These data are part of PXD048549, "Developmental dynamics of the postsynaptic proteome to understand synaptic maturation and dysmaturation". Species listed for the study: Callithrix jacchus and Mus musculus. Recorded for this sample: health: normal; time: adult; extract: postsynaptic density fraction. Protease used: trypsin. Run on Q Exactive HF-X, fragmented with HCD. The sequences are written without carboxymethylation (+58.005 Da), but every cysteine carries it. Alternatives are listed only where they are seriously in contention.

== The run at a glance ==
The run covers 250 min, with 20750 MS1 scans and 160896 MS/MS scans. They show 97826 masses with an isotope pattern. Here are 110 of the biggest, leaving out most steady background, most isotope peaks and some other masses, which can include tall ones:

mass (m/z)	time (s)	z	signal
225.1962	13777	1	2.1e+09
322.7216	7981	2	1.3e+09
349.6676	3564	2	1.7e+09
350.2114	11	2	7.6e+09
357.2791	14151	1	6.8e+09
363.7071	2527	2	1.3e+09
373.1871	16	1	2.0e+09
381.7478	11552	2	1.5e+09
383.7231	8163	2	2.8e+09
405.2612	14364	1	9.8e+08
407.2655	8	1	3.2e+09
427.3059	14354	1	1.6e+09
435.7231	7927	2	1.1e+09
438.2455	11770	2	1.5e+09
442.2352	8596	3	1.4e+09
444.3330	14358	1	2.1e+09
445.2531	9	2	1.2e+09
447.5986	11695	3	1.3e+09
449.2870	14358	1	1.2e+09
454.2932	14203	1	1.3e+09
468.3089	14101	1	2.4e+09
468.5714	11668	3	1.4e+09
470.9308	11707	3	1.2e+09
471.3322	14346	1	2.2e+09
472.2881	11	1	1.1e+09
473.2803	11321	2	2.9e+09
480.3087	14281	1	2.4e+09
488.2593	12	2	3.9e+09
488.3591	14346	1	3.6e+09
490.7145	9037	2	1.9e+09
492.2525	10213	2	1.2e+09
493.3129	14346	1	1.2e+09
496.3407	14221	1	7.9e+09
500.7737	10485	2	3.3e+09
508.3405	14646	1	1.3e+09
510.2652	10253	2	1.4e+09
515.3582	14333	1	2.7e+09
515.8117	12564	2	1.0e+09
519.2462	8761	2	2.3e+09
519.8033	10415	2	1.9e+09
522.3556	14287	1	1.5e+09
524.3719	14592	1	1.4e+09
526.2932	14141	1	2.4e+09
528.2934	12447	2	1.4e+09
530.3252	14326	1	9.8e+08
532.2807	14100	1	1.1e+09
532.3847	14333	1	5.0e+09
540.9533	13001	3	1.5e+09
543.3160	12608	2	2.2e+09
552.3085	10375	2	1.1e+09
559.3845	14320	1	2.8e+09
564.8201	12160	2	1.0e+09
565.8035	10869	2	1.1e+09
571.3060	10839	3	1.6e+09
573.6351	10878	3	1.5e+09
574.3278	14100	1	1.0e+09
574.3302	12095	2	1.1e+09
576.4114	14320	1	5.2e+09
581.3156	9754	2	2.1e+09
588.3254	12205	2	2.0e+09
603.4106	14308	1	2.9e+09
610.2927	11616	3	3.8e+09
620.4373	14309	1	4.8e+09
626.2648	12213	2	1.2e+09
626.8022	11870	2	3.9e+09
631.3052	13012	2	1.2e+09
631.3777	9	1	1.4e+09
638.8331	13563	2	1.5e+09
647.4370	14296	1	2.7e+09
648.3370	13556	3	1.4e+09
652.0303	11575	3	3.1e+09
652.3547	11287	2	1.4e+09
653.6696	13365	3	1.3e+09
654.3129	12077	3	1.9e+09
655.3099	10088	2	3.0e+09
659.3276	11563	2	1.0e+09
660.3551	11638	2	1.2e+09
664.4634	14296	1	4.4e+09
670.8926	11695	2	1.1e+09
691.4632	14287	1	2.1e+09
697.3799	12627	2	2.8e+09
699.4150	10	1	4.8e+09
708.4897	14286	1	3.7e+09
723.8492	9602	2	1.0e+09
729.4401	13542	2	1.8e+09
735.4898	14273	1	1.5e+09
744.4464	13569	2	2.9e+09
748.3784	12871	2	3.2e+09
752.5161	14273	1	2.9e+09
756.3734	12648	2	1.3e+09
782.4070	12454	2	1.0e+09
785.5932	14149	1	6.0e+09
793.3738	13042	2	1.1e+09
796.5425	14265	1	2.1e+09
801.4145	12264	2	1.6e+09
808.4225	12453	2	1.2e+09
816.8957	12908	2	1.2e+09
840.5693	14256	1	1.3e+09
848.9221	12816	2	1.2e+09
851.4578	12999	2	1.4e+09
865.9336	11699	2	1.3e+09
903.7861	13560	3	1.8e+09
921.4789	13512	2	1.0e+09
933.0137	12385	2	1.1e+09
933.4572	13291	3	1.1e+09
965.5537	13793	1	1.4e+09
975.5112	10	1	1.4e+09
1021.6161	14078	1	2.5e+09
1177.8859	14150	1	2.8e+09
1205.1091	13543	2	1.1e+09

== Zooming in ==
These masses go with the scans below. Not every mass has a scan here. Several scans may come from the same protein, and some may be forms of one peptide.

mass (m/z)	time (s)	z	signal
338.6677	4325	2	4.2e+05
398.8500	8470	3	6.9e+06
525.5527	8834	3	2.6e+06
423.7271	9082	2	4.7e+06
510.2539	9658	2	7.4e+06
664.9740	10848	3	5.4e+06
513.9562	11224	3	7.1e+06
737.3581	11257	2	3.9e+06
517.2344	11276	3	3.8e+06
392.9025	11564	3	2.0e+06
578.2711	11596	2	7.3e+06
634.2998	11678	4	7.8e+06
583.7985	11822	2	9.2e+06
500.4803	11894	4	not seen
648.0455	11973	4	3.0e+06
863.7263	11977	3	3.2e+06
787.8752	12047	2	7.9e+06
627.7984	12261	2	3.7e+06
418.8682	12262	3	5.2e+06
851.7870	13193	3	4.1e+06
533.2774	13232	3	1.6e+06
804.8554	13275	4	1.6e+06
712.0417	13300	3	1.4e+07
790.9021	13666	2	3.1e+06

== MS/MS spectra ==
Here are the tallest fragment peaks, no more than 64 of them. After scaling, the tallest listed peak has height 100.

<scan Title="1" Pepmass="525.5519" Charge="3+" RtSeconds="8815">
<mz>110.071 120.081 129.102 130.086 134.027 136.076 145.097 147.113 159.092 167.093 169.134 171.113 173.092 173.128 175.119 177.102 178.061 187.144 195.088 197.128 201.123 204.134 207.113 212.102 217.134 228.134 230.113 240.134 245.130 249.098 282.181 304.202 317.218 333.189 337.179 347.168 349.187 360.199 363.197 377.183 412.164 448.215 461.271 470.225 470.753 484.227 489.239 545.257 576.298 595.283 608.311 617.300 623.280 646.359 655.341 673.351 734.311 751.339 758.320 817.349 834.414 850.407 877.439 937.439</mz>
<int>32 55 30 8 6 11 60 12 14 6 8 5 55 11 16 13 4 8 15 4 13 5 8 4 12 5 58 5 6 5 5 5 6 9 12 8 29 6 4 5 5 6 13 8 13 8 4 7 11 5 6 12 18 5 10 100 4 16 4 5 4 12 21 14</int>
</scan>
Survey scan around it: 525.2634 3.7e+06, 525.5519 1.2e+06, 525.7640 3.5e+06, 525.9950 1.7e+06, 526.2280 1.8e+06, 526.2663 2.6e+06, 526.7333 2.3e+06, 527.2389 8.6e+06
Peptide candidates:
1. GHQFSCVCLHGDR: 90%
Assignments: 120.081 = imm. F, 110.071 = imm. H, 175.119 = y1, 195.088 = b2, 484.227 = y4, 347.168 = y3, 167.093 = a2, 758.320 = y6

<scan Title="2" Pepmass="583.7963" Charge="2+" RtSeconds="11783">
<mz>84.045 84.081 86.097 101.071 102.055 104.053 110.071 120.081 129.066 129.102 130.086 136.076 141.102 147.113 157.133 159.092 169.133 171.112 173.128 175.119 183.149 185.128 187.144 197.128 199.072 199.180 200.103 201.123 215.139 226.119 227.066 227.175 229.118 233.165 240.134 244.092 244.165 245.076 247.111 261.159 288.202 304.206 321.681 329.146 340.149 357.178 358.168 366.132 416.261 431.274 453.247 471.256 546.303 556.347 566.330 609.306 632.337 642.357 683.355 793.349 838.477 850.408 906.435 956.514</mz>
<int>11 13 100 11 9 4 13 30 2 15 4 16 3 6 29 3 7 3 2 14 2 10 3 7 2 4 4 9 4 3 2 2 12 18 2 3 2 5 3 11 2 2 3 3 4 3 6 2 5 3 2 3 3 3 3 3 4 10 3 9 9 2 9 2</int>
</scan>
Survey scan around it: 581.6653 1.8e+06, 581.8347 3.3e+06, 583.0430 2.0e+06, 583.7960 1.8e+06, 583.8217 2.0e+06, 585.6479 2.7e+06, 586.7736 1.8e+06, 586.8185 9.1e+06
Peptide candidates:
1. FLICTDVAAR: 99%
Assignments: 86.097 = imm. L/I, 120.081 = imm. F, 233.165 = a2, 175.119 = y1, 261.159 = b2, 793.349 = y7, 906.435 = y8, 416.261 = y4, 199.180 = int(LI-CO), 632.337 = y6, 171.112 = int(VA), 357.178 = int(DVAA), 850.408 = b7, 227.175 = int(LI)

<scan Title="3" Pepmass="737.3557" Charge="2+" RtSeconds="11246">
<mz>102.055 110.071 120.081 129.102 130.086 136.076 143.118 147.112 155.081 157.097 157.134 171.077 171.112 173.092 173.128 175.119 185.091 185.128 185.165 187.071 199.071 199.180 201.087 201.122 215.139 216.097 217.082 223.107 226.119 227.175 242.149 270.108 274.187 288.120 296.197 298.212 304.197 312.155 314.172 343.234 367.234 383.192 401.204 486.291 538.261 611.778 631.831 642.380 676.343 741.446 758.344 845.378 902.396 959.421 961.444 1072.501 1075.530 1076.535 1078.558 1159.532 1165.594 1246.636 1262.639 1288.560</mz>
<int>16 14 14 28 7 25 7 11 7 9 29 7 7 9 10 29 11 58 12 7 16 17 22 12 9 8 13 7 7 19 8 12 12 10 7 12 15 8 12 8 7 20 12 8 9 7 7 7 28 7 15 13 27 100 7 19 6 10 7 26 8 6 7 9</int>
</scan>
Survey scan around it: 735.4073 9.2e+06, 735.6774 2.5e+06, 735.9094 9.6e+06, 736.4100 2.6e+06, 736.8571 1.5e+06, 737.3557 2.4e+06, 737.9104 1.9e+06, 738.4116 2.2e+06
Peptide candidates:
1. IAESLGGSGYSFER picked at isotope +1: 99%
Assignments: 959.421 = y9, 185.128 = b2, 175.119 = y1, 157.134 = a2, 902.396 = y8, 1159.532 = y11, 136.076 = imm. Y, 201.087 = int(AE), 383.192 = b4-H2O, 1072.501 = y10, 199.071 = int(ES-H2O), 102.055 = imm. E, 758.344 = y6, 120.081 = imm. F, 217.082 = int(ES), 845.378 = y7, 401.204 = b4, 270.108 = int(AES-H2O), 314.172 = b3, 201.122 = int(SL), 288.120 = int(AES), 173.128 = int(SL-CO), 538.261 = y4, 173.092 = int(AE-CO), 1288.560 = y12, 171.112 = int(LG), 143.118 = int(LG-CO)

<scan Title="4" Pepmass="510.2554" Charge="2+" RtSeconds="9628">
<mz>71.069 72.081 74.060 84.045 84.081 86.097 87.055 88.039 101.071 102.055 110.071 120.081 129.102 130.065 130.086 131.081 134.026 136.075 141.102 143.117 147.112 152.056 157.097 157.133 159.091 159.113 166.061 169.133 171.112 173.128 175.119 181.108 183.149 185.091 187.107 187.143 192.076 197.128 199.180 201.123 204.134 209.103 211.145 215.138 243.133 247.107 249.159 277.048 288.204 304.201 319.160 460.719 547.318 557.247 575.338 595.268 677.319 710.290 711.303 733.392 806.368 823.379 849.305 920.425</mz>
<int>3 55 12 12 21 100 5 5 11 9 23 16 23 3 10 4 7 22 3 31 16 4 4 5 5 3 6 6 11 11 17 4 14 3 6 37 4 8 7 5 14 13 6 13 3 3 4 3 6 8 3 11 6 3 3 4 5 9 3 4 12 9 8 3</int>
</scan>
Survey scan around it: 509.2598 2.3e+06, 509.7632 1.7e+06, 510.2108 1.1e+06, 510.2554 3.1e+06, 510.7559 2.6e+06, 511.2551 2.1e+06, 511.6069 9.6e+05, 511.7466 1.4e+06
Peptide candidates:
1. VPLDEFDGK: 99%
Assignments: 86.097 = imm. L/I, 72.081 = imm. V, 129.102 = y1-H2O, 84.081 = imm. K-NH3, 147.112 = y1, 120.081 = imm. F, 204.134 = y2, 84.045 = imm. E-H2O, 460.719 = y8(2+), 130.086 = y1-NH3, 823.379 = y7, 710.290 = y6, 102.055 = imm. E, 197.128 = b2, 187.107 = y2-NH3, 169.133 = a2, 88.039 = imm. D, 595.268 = y5, 319.160 = y3, 920.425 = y8

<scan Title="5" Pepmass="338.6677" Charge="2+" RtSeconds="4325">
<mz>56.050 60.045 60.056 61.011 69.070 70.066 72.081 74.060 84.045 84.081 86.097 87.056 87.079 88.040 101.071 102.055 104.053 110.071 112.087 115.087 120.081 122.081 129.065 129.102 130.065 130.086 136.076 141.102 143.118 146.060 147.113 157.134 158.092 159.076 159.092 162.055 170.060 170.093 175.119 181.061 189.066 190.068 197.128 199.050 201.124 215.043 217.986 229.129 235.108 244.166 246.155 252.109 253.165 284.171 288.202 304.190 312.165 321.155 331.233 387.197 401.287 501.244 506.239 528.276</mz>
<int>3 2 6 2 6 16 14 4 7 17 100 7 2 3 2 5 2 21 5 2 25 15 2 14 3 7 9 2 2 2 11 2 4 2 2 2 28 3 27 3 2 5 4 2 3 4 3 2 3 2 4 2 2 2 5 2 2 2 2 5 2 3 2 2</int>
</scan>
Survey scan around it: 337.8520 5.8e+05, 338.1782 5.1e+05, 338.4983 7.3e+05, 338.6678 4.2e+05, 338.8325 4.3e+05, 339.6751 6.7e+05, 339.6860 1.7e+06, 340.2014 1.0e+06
Peptide candidates: unidentified

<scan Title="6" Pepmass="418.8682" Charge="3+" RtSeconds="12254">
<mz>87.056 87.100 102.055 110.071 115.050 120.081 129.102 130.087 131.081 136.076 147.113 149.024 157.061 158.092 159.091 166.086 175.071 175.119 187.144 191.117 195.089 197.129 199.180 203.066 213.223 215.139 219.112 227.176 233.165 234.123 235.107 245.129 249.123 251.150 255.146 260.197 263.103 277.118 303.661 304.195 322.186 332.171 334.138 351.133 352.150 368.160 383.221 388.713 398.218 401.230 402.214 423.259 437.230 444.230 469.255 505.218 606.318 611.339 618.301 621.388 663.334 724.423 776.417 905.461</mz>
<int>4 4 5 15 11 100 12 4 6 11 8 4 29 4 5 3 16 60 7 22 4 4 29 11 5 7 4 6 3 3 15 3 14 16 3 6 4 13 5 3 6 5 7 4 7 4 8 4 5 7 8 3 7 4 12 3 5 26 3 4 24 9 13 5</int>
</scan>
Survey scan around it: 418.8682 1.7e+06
Peptide candidates:
1. SDFEIGHFFR: 99%
Assignments: 120.081 = imm. F, 175.119 = y1, 663.334 = y5, 175.071 = a2, 110.071 = imm. H, 235.107 = int(DF-CO), 249.123 = int(FE-CO), 776.417 = y6, 277.118 = int(FE), 469.255 = y3, 203.066 = b2, 322.186 = y2, 303.661 = y4(2+), 332.171 = y5(2+), 102.055 = imm. E, 606.318 = y4, 905.461 = y7, 263.103 = int(DF), 195.089 = int(GH), 444.230 = y7-H2O(2+), 388.713 = y6(2+), 158.092 = y1-NH3

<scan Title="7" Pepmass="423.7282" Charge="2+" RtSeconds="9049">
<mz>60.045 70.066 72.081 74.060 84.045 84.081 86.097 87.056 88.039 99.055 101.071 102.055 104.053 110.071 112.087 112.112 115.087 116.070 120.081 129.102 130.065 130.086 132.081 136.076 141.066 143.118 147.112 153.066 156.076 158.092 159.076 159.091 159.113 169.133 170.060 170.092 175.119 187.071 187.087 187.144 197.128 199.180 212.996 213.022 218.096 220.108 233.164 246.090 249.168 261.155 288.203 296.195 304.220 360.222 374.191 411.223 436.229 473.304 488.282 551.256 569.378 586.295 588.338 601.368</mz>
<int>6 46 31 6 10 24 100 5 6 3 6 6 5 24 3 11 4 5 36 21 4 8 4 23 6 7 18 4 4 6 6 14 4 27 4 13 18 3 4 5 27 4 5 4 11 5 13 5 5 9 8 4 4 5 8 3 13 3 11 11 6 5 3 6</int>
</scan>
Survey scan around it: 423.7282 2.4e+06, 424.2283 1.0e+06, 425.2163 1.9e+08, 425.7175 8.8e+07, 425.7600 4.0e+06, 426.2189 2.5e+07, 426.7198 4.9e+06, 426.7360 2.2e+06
Peptide candidates:
1. NMIAELR: 90%
Assignments: 86.097 = imm. L/I, 175.119 = y1, 488.282 = y4, 218.096 = a2, 84.045 = imm. E-H2O, 288.203 = y2, 601.368 = y5, 102.055 = imm. E, 158.092 = y1-NH3, 104.053 = imm. M, 246.090 = b2, 87.056 = a1, 112.087 = imm. R-NH3

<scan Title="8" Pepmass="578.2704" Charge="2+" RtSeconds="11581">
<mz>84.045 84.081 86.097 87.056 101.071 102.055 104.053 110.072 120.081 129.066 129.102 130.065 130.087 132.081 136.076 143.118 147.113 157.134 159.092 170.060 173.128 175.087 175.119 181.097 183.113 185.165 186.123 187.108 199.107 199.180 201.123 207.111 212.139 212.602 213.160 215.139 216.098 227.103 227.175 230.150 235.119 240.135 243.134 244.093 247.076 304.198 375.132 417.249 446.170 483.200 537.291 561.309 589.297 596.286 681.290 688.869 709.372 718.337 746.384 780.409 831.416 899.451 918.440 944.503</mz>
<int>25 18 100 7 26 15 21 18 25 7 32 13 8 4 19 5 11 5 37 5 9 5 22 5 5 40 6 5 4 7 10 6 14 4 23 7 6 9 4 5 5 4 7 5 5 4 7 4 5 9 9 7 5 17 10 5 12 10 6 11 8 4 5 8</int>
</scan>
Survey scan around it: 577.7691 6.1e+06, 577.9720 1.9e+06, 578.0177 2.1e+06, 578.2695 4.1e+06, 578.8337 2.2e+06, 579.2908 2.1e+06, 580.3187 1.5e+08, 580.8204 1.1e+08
Peptide candidates:
1. MDQAIIFCR picked at isotope +1: 85%
Assignments: 86.097 = imm. L/I, 101.071 = imm. Q, 120.081 = imm. F, 84.045 = imm. Q-NH3, 175.119 = y1, 104.053 = imm. M, 596.286 = y4, 709.372 = y5, 780.409 = y6, 483.200 = y3, 375.132 = b3, 247.076 = b2, 446.170 = b4

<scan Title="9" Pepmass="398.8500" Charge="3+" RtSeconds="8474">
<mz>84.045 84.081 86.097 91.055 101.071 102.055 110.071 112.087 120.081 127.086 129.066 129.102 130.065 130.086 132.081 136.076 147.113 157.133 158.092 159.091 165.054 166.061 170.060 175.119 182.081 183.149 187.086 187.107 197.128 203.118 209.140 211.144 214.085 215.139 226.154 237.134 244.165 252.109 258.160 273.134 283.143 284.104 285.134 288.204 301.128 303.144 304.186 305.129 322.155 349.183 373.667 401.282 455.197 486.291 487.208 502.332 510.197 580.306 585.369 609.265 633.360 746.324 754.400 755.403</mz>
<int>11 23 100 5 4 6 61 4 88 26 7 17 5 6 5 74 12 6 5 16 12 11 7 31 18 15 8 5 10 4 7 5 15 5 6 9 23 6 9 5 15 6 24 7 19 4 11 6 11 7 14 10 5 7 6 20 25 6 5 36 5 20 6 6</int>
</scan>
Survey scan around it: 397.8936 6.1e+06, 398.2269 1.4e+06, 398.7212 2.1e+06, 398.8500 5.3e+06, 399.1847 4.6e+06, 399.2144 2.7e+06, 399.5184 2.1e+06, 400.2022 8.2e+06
Peptide candidates:
1. VWYHVCSSR: 99%
Assignments: 136.076 = imm. Y, 110.071 = imm. H, 609.265 = y5, 175.119 = y1, 510.197 = y4, 746.324 = y6, 159.091 = imm. W, 373.667 = y6(2+), 258.160 = a2, 349.183 = y3, 487.208 = int(WYH), 158.092 = y1-NH3, 455.197 = y7(2+), 112.087 = imm. R-NH3

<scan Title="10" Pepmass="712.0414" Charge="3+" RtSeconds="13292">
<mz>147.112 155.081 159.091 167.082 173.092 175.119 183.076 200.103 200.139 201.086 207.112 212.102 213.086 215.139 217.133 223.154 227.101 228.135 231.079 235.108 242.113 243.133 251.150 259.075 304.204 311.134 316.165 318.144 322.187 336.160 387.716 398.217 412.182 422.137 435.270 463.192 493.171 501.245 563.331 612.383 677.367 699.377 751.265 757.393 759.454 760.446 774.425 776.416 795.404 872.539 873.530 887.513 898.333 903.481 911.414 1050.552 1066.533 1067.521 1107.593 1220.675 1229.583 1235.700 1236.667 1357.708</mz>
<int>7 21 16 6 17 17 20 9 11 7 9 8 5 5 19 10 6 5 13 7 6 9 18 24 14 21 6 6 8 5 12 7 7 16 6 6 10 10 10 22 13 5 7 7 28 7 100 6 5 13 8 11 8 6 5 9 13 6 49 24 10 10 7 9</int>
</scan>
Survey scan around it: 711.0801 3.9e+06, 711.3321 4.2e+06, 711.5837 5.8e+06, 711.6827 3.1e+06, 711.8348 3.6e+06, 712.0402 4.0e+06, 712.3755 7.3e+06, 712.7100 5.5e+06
Peptide candidates:
1. EAQTSFLHLGYLPNQLFR: 99%
Assignments: 774.425 = y6, 1107.593 = y9, 1220.675 = y10, 311.134 = b3-H2O, 183.076 = b2-H2O, 251.150 = int(LH), 175.119 = y1, 173.092 = a2, 1066.533 = b10-H2O, 677.367 = y5, 387.716 = y6(2+), 887.513 = y7, 1229.583 = b11-H2O, 223.154 = int(LH-CO), 563.331 = y4, 200.103 = int(AQ), 207.112 = int(SF-CO), 212.102 = int(PN), 322.187 = y2, 412.182 = b4-H2O, 398.217 = int(FLH), 757.393 = y6-NH3, 235.108 = int(SF), 201.086 = b2, 435.270 = y3, 903.481 = y15(2+), 1067.521 = b10-NH3

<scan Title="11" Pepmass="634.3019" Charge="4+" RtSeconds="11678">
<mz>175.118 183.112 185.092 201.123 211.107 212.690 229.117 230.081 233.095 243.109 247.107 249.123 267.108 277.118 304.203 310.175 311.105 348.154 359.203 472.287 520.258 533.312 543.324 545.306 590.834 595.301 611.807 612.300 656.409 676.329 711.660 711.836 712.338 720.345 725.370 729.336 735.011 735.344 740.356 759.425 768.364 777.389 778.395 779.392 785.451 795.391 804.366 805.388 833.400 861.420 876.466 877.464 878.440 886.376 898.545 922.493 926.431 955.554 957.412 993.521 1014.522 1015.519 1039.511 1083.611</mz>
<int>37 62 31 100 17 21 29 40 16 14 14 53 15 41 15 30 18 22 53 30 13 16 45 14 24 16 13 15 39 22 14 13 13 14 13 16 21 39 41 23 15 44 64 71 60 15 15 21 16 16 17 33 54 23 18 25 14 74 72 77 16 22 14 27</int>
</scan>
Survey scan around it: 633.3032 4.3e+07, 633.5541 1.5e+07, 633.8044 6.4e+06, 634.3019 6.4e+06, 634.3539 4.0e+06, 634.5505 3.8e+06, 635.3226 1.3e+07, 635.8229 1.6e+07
Peptide candidates:
1. ISLDPTEASYEDGYSVSHHISAR: 60%
Assignments: 201.123 = b2, 993.521 = y9, 183.112 = b2-H2O, 175.118 = y1, 729.336 = y13(2+), 720.345 = y13-H2O(2+)
Probable co-eluting peptide: SPQGLELALPSR (2+, m/z 634.36): 185.092 = b2, 359.203 = y3, 472.287 = y4, 543.324 = y5, 612.300 = b6, 656.409 = y6, 785.451 = y7, 955.554 = y9, 1083.611 = y10

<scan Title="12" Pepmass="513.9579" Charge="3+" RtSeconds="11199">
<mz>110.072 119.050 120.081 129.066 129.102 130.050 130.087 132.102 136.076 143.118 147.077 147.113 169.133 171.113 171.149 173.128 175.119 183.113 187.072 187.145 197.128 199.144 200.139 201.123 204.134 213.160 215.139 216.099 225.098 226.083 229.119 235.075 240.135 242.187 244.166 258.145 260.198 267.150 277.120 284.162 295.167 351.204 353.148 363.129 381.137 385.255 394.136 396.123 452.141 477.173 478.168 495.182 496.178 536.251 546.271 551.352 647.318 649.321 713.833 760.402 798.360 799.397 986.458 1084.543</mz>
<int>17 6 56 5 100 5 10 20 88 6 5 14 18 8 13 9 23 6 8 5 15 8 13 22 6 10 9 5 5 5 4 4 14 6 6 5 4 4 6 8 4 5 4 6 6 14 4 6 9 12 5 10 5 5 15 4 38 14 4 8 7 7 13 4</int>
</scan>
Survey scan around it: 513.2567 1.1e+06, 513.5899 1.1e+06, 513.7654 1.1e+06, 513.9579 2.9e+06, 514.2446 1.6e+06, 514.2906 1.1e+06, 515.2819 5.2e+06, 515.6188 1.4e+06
Peptide candidates:
1. LKPVSPGTITCPLR: 90%
Assignments: 647.318 = y5, 175.119 = y1, 546.271 = y4, 385.255 = y3, 760.402 = y6, 242.187 = b2, 1084.543 = y10-H2O

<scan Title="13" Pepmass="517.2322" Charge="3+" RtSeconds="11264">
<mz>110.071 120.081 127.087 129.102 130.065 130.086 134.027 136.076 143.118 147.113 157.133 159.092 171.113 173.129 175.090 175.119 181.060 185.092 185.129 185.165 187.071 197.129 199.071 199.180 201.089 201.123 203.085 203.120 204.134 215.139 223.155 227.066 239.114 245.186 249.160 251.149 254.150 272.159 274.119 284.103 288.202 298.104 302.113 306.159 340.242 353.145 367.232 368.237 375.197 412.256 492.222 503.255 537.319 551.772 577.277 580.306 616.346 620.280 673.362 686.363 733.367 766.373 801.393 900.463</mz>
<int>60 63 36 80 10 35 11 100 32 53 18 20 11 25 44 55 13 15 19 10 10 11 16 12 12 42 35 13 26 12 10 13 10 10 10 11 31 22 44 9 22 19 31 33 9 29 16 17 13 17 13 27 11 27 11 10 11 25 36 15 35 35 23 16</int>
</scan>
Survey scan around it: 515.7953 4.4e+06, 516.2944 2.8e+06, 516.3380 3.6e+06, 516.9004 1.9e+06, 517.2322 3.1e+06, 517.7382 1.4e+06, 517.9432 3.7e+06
Peptide candidates:
1. EDAMAMVDHCLKK picked at isotope +1: 90%
Assignments: 129.102 = y1-H2O, 110.071 = imm. H, 147.113 = y1, 130.086 = y1-NH3, 551.772 = y9(2+), 801.393 = y6, 298.104 = b3-H2O, 900.463 = y7, 686.363 = y5, 227.066 = b2-H2O

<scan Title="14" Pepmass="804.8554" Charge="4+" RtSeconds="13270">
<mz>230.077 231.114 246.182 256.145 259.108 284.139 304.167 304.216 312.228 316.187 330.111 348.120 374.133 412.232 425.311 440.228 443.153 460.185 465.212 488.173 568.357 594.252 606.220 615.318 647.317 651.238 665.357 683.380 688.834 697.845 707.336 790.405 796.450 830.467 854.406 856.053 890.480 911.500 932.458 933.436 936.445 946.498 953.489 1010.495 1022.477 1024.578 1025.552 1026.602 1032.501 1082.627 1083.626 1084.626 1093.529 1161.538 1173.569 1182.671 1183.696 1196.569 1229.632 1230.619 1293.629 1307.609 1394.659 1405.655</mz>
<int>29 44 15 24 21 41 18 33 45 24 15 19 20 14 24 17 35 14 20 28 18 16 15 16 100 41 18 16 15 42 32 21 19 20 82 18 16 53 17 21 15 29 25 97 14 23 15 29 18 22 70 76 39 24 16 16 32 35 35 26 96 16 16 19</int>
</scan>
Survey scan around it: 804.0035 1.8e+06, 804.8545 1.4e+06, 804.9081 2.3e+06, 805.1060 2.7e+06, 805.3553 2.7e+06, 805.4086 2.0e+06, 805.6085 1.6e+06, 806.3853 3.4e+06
Peptide candidates:
1. [-17.0265]-QFDNYGEEFTMHDTIGCYLDIDKGHVK: 90%
Assignments: 911.500 = y8, 231.114 = a2, 651.238 = b5, 488.173 = b4, 1024.578 = y9, 259.108 = b2, 374.133 = b3, 1405.655 = y12, 568.357 = y5, 856.053 = y22(3+), 683.380 = y6, 246.182 = y2, 936.445 = y16(2+)

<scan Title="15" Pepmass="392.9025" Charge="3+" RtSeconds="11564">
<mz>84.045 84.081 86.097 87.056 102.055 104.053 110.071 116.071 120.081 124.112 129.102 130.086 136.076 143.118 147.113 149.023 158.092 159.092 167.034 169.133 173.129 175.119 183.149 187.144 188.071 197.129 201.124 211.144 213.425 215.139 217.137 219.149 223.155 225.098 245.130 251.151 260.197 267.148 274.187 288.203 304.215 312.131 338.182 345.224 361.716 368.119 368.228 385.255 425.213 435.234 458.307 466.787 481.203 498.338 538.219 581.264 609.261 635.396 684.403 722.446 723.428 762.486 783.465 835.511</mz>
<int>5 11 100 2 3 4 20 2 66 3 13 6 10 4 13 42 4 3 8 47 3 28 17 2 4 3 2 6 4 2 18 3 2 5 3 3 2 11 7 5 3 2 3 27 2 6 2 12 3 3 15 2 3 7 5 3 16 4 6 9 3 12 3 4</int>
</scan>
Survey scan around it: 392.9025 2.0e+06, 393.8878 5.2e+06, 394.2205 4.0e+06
Peptide candidates:
1. LMPLSHLPLR: 99%
Assignments: 86.097 = imm. L/I, 175.119 = y1, 110.071 = imm. H, 217.137 = a2, 385.255 = y3, 498.338 = y4, 288.203 = y2, 104.053 = imm. M, 635.396 = y5, 158.092 = y1-NH3, 835.511 = y7, 245.130 = b2, 338.182 = int(LSH), 435.234 = int(PLSH), 466.787 = y8(2+), 361.716 = y6(2+), 368.228 = y3-NH3
Probable co-eluting peptide: DDHIGALLAVR (3+, m/z 393.89): 274.187 = y2, 345.224 = y3, 368.119 = b3, 458.307 = y4, 481.203 = b4, 609.261 = b6

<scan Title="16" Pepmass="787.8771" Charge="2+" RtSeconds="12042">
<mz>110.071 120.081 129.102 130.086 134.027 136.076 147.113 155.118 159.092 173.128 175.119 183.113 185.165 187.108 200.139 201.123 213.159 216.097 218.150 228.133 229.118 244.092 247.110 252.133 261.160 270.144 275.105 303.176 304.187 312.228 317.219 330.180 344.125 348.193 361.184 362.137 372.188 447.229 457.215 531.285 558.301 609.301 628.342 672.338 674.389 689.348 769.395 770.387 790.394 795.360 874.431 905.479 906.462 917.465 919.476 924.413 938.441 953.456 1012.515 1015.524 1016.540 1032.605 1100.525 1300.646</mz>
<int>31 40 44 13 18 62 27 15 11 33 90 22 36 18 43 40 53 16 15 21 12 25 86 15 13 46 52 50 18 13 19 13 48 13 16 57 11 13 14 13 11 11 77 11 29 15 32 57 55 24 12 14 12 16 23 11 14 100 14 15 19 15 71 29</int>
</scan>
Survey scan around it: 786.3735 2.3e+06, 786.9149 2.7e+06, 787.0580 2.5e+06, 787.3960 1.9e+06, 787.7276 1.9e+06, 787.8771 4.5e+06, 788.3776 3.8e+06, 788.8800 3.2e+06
Peptide candidates:
1. LCSLFYTNEEVAK: 99%
Assignments: 953.456 = y8, 247.110 = a2, 1100.525 = y9, 136.076 = imm. Y, 362.137 = b3, 790.394 = y7, 275.105 = b2, 344.125 = b3-H2O, 129.102 = y1-H2O, 200.139 = y2-H2O, 201.123 = y2-NH3, 120.081 = imm. F, 1300.646 = y11, 147.113 = y1, 317.219 = y3, 218.150 = y2, 689.348 = y6, 457.215 = b4-H2O, 330.180 = int(SLF-H2O), 130.086 = y1-NH3, 348.193 = int(SLF)

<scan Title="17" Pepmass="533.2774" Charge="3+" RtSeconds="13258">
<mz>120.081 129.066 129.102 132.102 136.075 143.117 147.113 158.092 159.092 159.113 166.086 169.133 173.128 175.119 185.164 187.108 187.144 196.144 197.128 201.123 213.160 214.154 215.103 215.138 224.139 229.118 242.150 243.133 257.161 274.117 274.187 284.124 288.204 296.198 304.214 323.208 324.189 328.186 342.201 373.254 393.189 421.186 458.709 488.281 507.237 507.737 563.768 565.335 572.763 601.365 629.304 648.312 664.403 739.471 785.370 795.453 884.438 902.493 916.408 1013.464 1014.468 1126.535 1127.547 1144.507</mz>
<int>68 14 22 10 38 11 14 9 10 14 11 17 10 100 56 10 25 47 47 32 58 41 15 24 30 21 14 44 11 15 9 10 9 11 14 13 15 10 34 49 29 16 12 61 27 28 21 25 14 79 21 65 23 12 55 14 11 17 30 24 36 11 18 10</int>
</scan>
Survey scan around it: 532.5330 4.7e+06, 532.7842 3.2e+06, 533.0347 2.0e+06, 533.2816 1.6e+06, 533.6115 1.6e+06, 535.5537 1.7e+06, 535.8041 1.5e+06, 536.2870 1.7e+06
Peptide candidates:
1. QLVLEVMHNLMDR: 99%
Assignments: 175.119 = y1, 648.312 = y5, 785.370 = y6, 214.154 = a2, 342.201 = int(VLE), 916.408 = y7, 224.139 = b2-H2O, 393.189 = y6(2+), 565.335 = b5-H2O, 664.403 = b6-H2O, 629.304 = y10(2+), 421.186 = y3, 324.189 = b3-NH3, 572.763 = y9(2+), 242.150 = b2, 323.208 = b3-H2O, 458.709 = y7(2+), 158.092 = y1-NH3

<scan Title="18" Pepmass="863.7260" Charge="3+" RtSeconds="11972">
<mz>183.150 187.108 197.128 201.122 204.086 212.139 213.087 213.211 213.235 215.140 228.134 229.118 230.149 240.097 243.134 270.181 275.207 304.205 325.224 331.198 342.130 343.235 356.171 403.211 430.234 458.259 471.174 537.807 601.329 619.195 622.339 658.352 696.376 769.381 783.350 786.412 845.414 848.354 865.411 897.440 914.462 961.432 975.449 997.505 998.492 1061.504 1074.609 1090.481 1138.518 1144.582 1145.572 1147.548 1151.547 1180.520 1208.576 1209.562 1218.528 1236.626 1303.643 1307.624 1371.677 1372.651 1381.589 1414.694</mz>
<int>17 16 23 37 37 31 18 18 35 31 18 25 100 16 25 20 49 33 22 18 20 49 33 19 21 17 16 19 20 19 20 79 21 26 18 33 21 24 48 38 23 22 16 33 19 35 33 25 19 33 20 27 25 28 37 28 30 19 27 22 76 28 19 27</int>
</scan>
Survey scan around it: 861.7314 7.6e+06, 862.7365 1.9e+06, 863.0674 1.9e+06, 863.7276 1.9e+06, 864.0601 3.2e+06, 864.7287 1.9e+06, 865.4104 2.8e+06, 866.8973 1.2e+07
Peptide candidates:
1. TKIDCDNLEQYFM[+15.9949]QQGGGPDKK: 99%
Assignments: 230.149 = b2, 658.352 = y7, 343.235 = b3, 275.207 = y2, 897.440 = y9-NH3, 1208.576 = y11, 1061.504 = y10, 997.505 = y10-CH4SO, 1144.582 = y11-CH4SO, 786.412 = y8, 212.139 = b2-H2O, 1218.528 = b10, 1180.520 = y20(2+), 769.381 = y8-NH3, 1090.481 = b9, 848.354 = b7, 914.462 = y9, 961.432 = b8, 325.224 = b3-H2O, 601.329 = y6, 1381.589 = b11, 458.259 = b4, 187.108 = y3-NH3(2+)

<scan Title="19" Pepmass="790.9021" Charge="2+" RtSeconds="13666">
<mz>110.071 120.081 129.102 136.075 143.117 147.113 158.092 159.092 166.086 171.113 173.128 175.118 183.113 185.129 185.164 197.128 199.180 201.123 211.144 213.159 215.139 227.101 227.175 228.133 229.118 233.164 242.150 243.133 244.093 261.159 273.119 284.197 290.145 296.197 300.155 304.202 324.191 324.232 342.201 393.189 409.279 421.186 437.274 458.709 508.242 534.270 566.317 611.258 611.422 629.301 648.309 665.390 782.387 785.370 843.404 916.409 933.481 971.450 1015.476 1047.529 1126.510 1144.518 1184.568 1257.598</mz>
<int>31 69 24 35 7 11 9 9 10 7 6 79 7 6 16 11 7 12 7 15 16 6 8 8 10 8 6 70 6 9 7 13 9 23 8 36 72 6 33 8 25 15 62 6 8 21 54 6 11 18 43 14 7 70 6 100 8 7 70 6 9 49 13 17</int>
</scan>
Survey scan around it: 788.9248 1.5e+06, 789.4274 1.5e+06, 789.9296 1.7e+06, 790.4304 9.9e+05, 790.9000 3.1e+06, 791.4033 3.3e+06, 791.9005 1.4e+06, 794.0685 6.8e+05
Against scan 17, the neutral mass is about 17.02 Da lighter. The peaks in common include that scan's y1, y3, y5, y6, y6(2+), y7, y7(2+) and y10(2+).
Peptide candidates:
1. [-17.0265]-QLVLEVMHNLMDR: 99%
Assignments: 916.409 = y7, 175.118 = y1, 324.191 = b3, 243.133 = int(LE), 785.370 = y6, 1015.476 = y8, 437.274 = b4, 566.317 = b5, 1144.518 = y9, 648.309 = y5, 342.201 = int(VLE), 110.071 = imm. H, 409.279 = a4, 296.197 = a3, 534.270 = y4, 629.301 = y10(2+), 1257.598 = y10, 215.139 = int(LE-CO), 185.164 = int(LV-CO), 421.186 = y3, 213.159 = int(LV), 665.390 = b6, 201.123 = int(EV-CO), 197.128 = a2, 229.118 = int(EV), 290.145 = y2, 158.092 = y1-NH3, 1126.510 = y9-H2O, 228.133 = int(NL), 393.189 = y6(2+), 933.481 = b8, 508.242 = y8(2+), 273.119 = y2-NH3, 782.387 = parent-NH3(2+), 1047.529 = b9, 458.709 = y7(2+)

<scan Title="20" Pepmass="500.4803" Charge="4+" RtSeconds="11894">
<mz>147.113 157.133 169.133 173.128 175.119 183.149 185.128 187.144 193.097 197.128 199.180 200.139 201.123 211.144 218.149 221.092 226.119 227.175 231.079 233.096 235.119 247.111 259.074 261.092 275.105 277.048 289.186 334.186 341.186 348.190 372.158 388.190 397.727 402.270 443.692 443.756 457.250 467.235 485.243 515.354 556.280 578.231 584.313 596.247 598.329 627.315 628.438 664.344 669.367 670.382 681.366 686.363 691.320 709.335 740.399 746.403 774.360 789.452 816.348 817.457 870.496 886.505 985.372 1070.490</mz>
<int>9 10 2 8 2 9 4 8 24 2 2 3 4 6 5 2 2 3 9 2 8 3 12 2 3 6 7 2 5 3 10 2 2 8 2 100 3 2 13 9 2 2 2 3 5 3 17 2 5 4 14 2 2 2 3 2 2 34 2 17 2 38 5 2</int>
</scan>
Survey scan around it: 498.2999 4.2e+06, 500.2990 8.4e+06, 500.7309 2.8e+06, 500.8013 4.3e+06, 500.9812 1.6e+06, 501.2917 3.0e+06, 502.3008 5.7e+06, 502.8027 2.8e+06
Peptide candidates:
1. GYPHLCSICDLPVHSNK: 99%
Assignments: 193.097 = a2, 681.366 = y6, 485.243 = y4, 147.113 = y1, 341.186 = y6(2+), 348.190 = y3, 584.313 = y5, 221.092 = b2, 1070.490 = y9, 397.727 = y7(2+), 467.235 = y4-H2O, 664.344 = y6-NH3
Probable co-eluting peptide: IPCLIIAAK (2+, m/z 500.30): 211.144 = b2, 218.149 = y2, 289.186 = y3, 372.158 = b3, 402.270 = y4, 515.354 = y5, 598.329 = b5, 628.438 = y6, 789.452 = y7, 886.505 = y8

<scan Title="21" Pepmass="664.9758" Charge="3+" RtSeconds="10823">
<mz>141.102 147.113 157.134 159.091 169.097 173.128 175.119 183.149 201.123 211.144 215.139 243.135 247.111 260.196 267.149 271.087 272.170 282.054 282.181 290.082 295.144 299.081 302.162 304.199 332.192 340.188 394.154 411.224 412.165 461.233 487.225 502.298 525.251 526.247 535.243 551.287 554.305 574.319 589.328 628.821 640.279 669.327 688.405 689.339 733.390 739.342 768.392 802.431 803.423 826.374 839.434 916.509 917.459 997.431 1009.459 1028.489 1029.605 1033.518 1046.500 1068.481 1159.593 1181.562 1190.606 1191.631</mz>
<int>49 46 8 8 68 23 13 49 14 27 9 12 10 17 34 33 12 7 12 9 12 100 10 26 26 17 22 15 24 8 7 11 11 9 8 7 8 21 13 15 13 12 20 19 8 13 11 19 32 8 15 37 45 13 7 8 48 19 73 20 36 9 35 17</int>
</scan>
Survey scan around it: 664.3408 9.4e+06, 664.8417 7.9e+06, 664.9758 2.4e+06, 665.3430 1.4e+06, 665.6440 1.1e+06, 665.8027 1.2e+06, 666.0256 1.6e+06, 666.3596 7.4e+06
Peptide candidates:
1. DNTRPGANSAEM[+15.9949]WSEAIK: 90%
Assignments: 147.113 = y1, 260.196 = y2, 826.374 = b8, 159.091 = imm. W, 733.390 = y6, 1009.459 = y8, 487.225 = b4
Probable co-eluting peptide: HCILDVSGNAIK (2+, m/z 664.34): 299.081 = b2, 412.165 = b3, 502.298 = y5, 525.251 = b4, 589.328 = y6, 640.279 = b5, 739.342 = b6, 803.423 = y8, 916.509 = y9, 1068.481 = b10, 1181.562 = b11, 1190.606 = y11

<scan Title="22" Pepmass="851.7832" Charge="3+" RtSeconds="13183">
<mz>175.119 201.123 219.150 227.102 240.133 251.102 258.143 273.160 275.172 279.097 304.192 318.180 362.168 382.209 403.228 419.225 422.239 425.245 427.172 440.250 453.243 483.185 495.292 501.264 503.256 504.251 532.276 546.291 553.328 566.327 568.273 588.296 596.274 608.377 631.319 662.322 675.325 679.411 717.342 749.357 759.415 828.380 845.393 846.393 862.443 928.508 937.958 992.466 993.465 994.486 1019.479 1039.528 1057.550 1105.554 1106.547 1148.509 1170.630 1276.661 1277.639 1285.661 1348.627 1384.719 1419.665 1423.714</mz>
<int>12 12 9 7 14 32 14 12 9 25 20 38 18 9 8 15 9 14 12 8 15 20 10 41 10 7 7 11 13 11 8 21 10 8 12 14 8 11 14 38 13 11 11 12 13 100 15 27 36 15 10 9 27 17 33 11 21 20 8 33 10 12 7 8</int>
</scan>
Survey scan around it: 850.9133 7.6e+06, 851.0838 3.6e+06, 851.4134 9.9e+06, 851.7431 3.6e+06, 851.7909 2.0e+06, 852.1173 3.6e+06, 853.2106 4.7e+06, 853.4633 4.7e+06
Peptide candidates:
1. APGGGLILPGSLTASLECVKEETPR: 90%
Assignments: 994.486 = y18(2+), 453.243 = b6, 937.958 = y17(2+), 425.245 = a6, 631.319 = y10(2+), 175.119 = y1, 566.327 = b7, 679.411 = b8, 1148.509 = y9, 1348.627 = y11, 1019.479 = y8, 1419.665 = y12

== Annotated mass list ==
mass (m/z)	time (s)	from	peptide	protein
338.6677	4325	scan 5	unknown	-
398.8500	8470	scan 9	VWYHVCSSR	DDX1
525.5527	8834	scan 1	GHQFSCVCLHGDR	DDX1
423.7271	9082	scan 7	NMIAELR	TSC1
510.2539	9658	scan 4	VPLDEFDGK	DDX1
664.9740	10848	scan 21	DNTRPGANSAEM[+15.9949]WSEAIK	DDX1
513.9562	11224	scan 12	LKPVSPGTITCPLR	AMER2
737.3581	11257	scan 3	IAESLGGSGYSFER picked at isotope +1	EFR3A
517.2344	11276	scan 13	EDAMAMVDHCLKK picked at isotope +1	MATR3
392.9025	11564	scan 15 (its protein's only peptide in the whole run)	LMPLSHLPLR	Tmem178a (rests on one peptide)
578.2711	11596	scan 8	MDQAIIFCR picked at isotope +1	DDX1
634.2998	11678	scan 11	ISLDPTEASYEDGYSVSHHISAR (uncertain)	TSC1, if the peptide is right
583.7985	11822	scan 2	FLICTDVAAR	DDX1
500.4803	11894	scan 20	GYPHLCSICDLPVHSNK	MATR3
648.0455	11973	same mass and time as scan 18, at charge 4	TKIDCDNLEQYFM[+15.9949]QQGGGPDKK	DDX1
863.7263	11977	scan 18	TKIDCDNLEQYFM[+15.9949]QQGGGPDKK	DDX1
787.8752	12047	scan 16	LCSLFYTNEEVAK	MATR3
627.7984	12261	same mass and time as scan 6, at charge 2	SDFEIGHFFR	NAP1L4
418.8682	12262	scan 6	SDFEIGHFFR	NAP1L4
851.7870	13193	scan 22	APGGGLILPGSLTASLECVKEETPR	AMER2
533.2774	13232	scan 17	QLVLEVMHNLMDR	EFR3A
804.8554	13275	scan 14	[-17.0265]-QFDNYGEEFTMHDTIGCYLDIDKGHVK	DDX1
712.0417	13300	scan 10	EAQTSFLHLGYLPNQLFR	DDX1
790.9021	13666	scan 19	[-17.0265]-QLVLEVMHNLMDR	EFR3A

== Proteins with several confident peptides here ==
- Scans 1, 2, 4, 8, 9, 10, 14, 18 and 21: 9 peptides of ATP-dependent RNA helicase (DDX1, U3D3H9). These scans cover residues 178-204, 473-490, 506-549, 568-577, 626-634, 679-687 and 721-738 of its 740 residues.
- Scans 3, 17 and 19: 2 peptides of Protein EFR3 homolog A (EFR3A, F6ZAC6). These scans cover residues 504-516 and 692-705 of its 848 residues.
- Scans 12 and 22: 2 peptides of APC membrane recruitment protein 2 (AMER2, U3CN57). These scans cover residues 217-241 and 589-602 of its 676 residues.
- Scans 13, 16 and 20: 3 peptides of Matrin-3 (MATR3, F7FHK3). These scans cover residues 288-304, 543-555 and 805-817 of its 847 residues.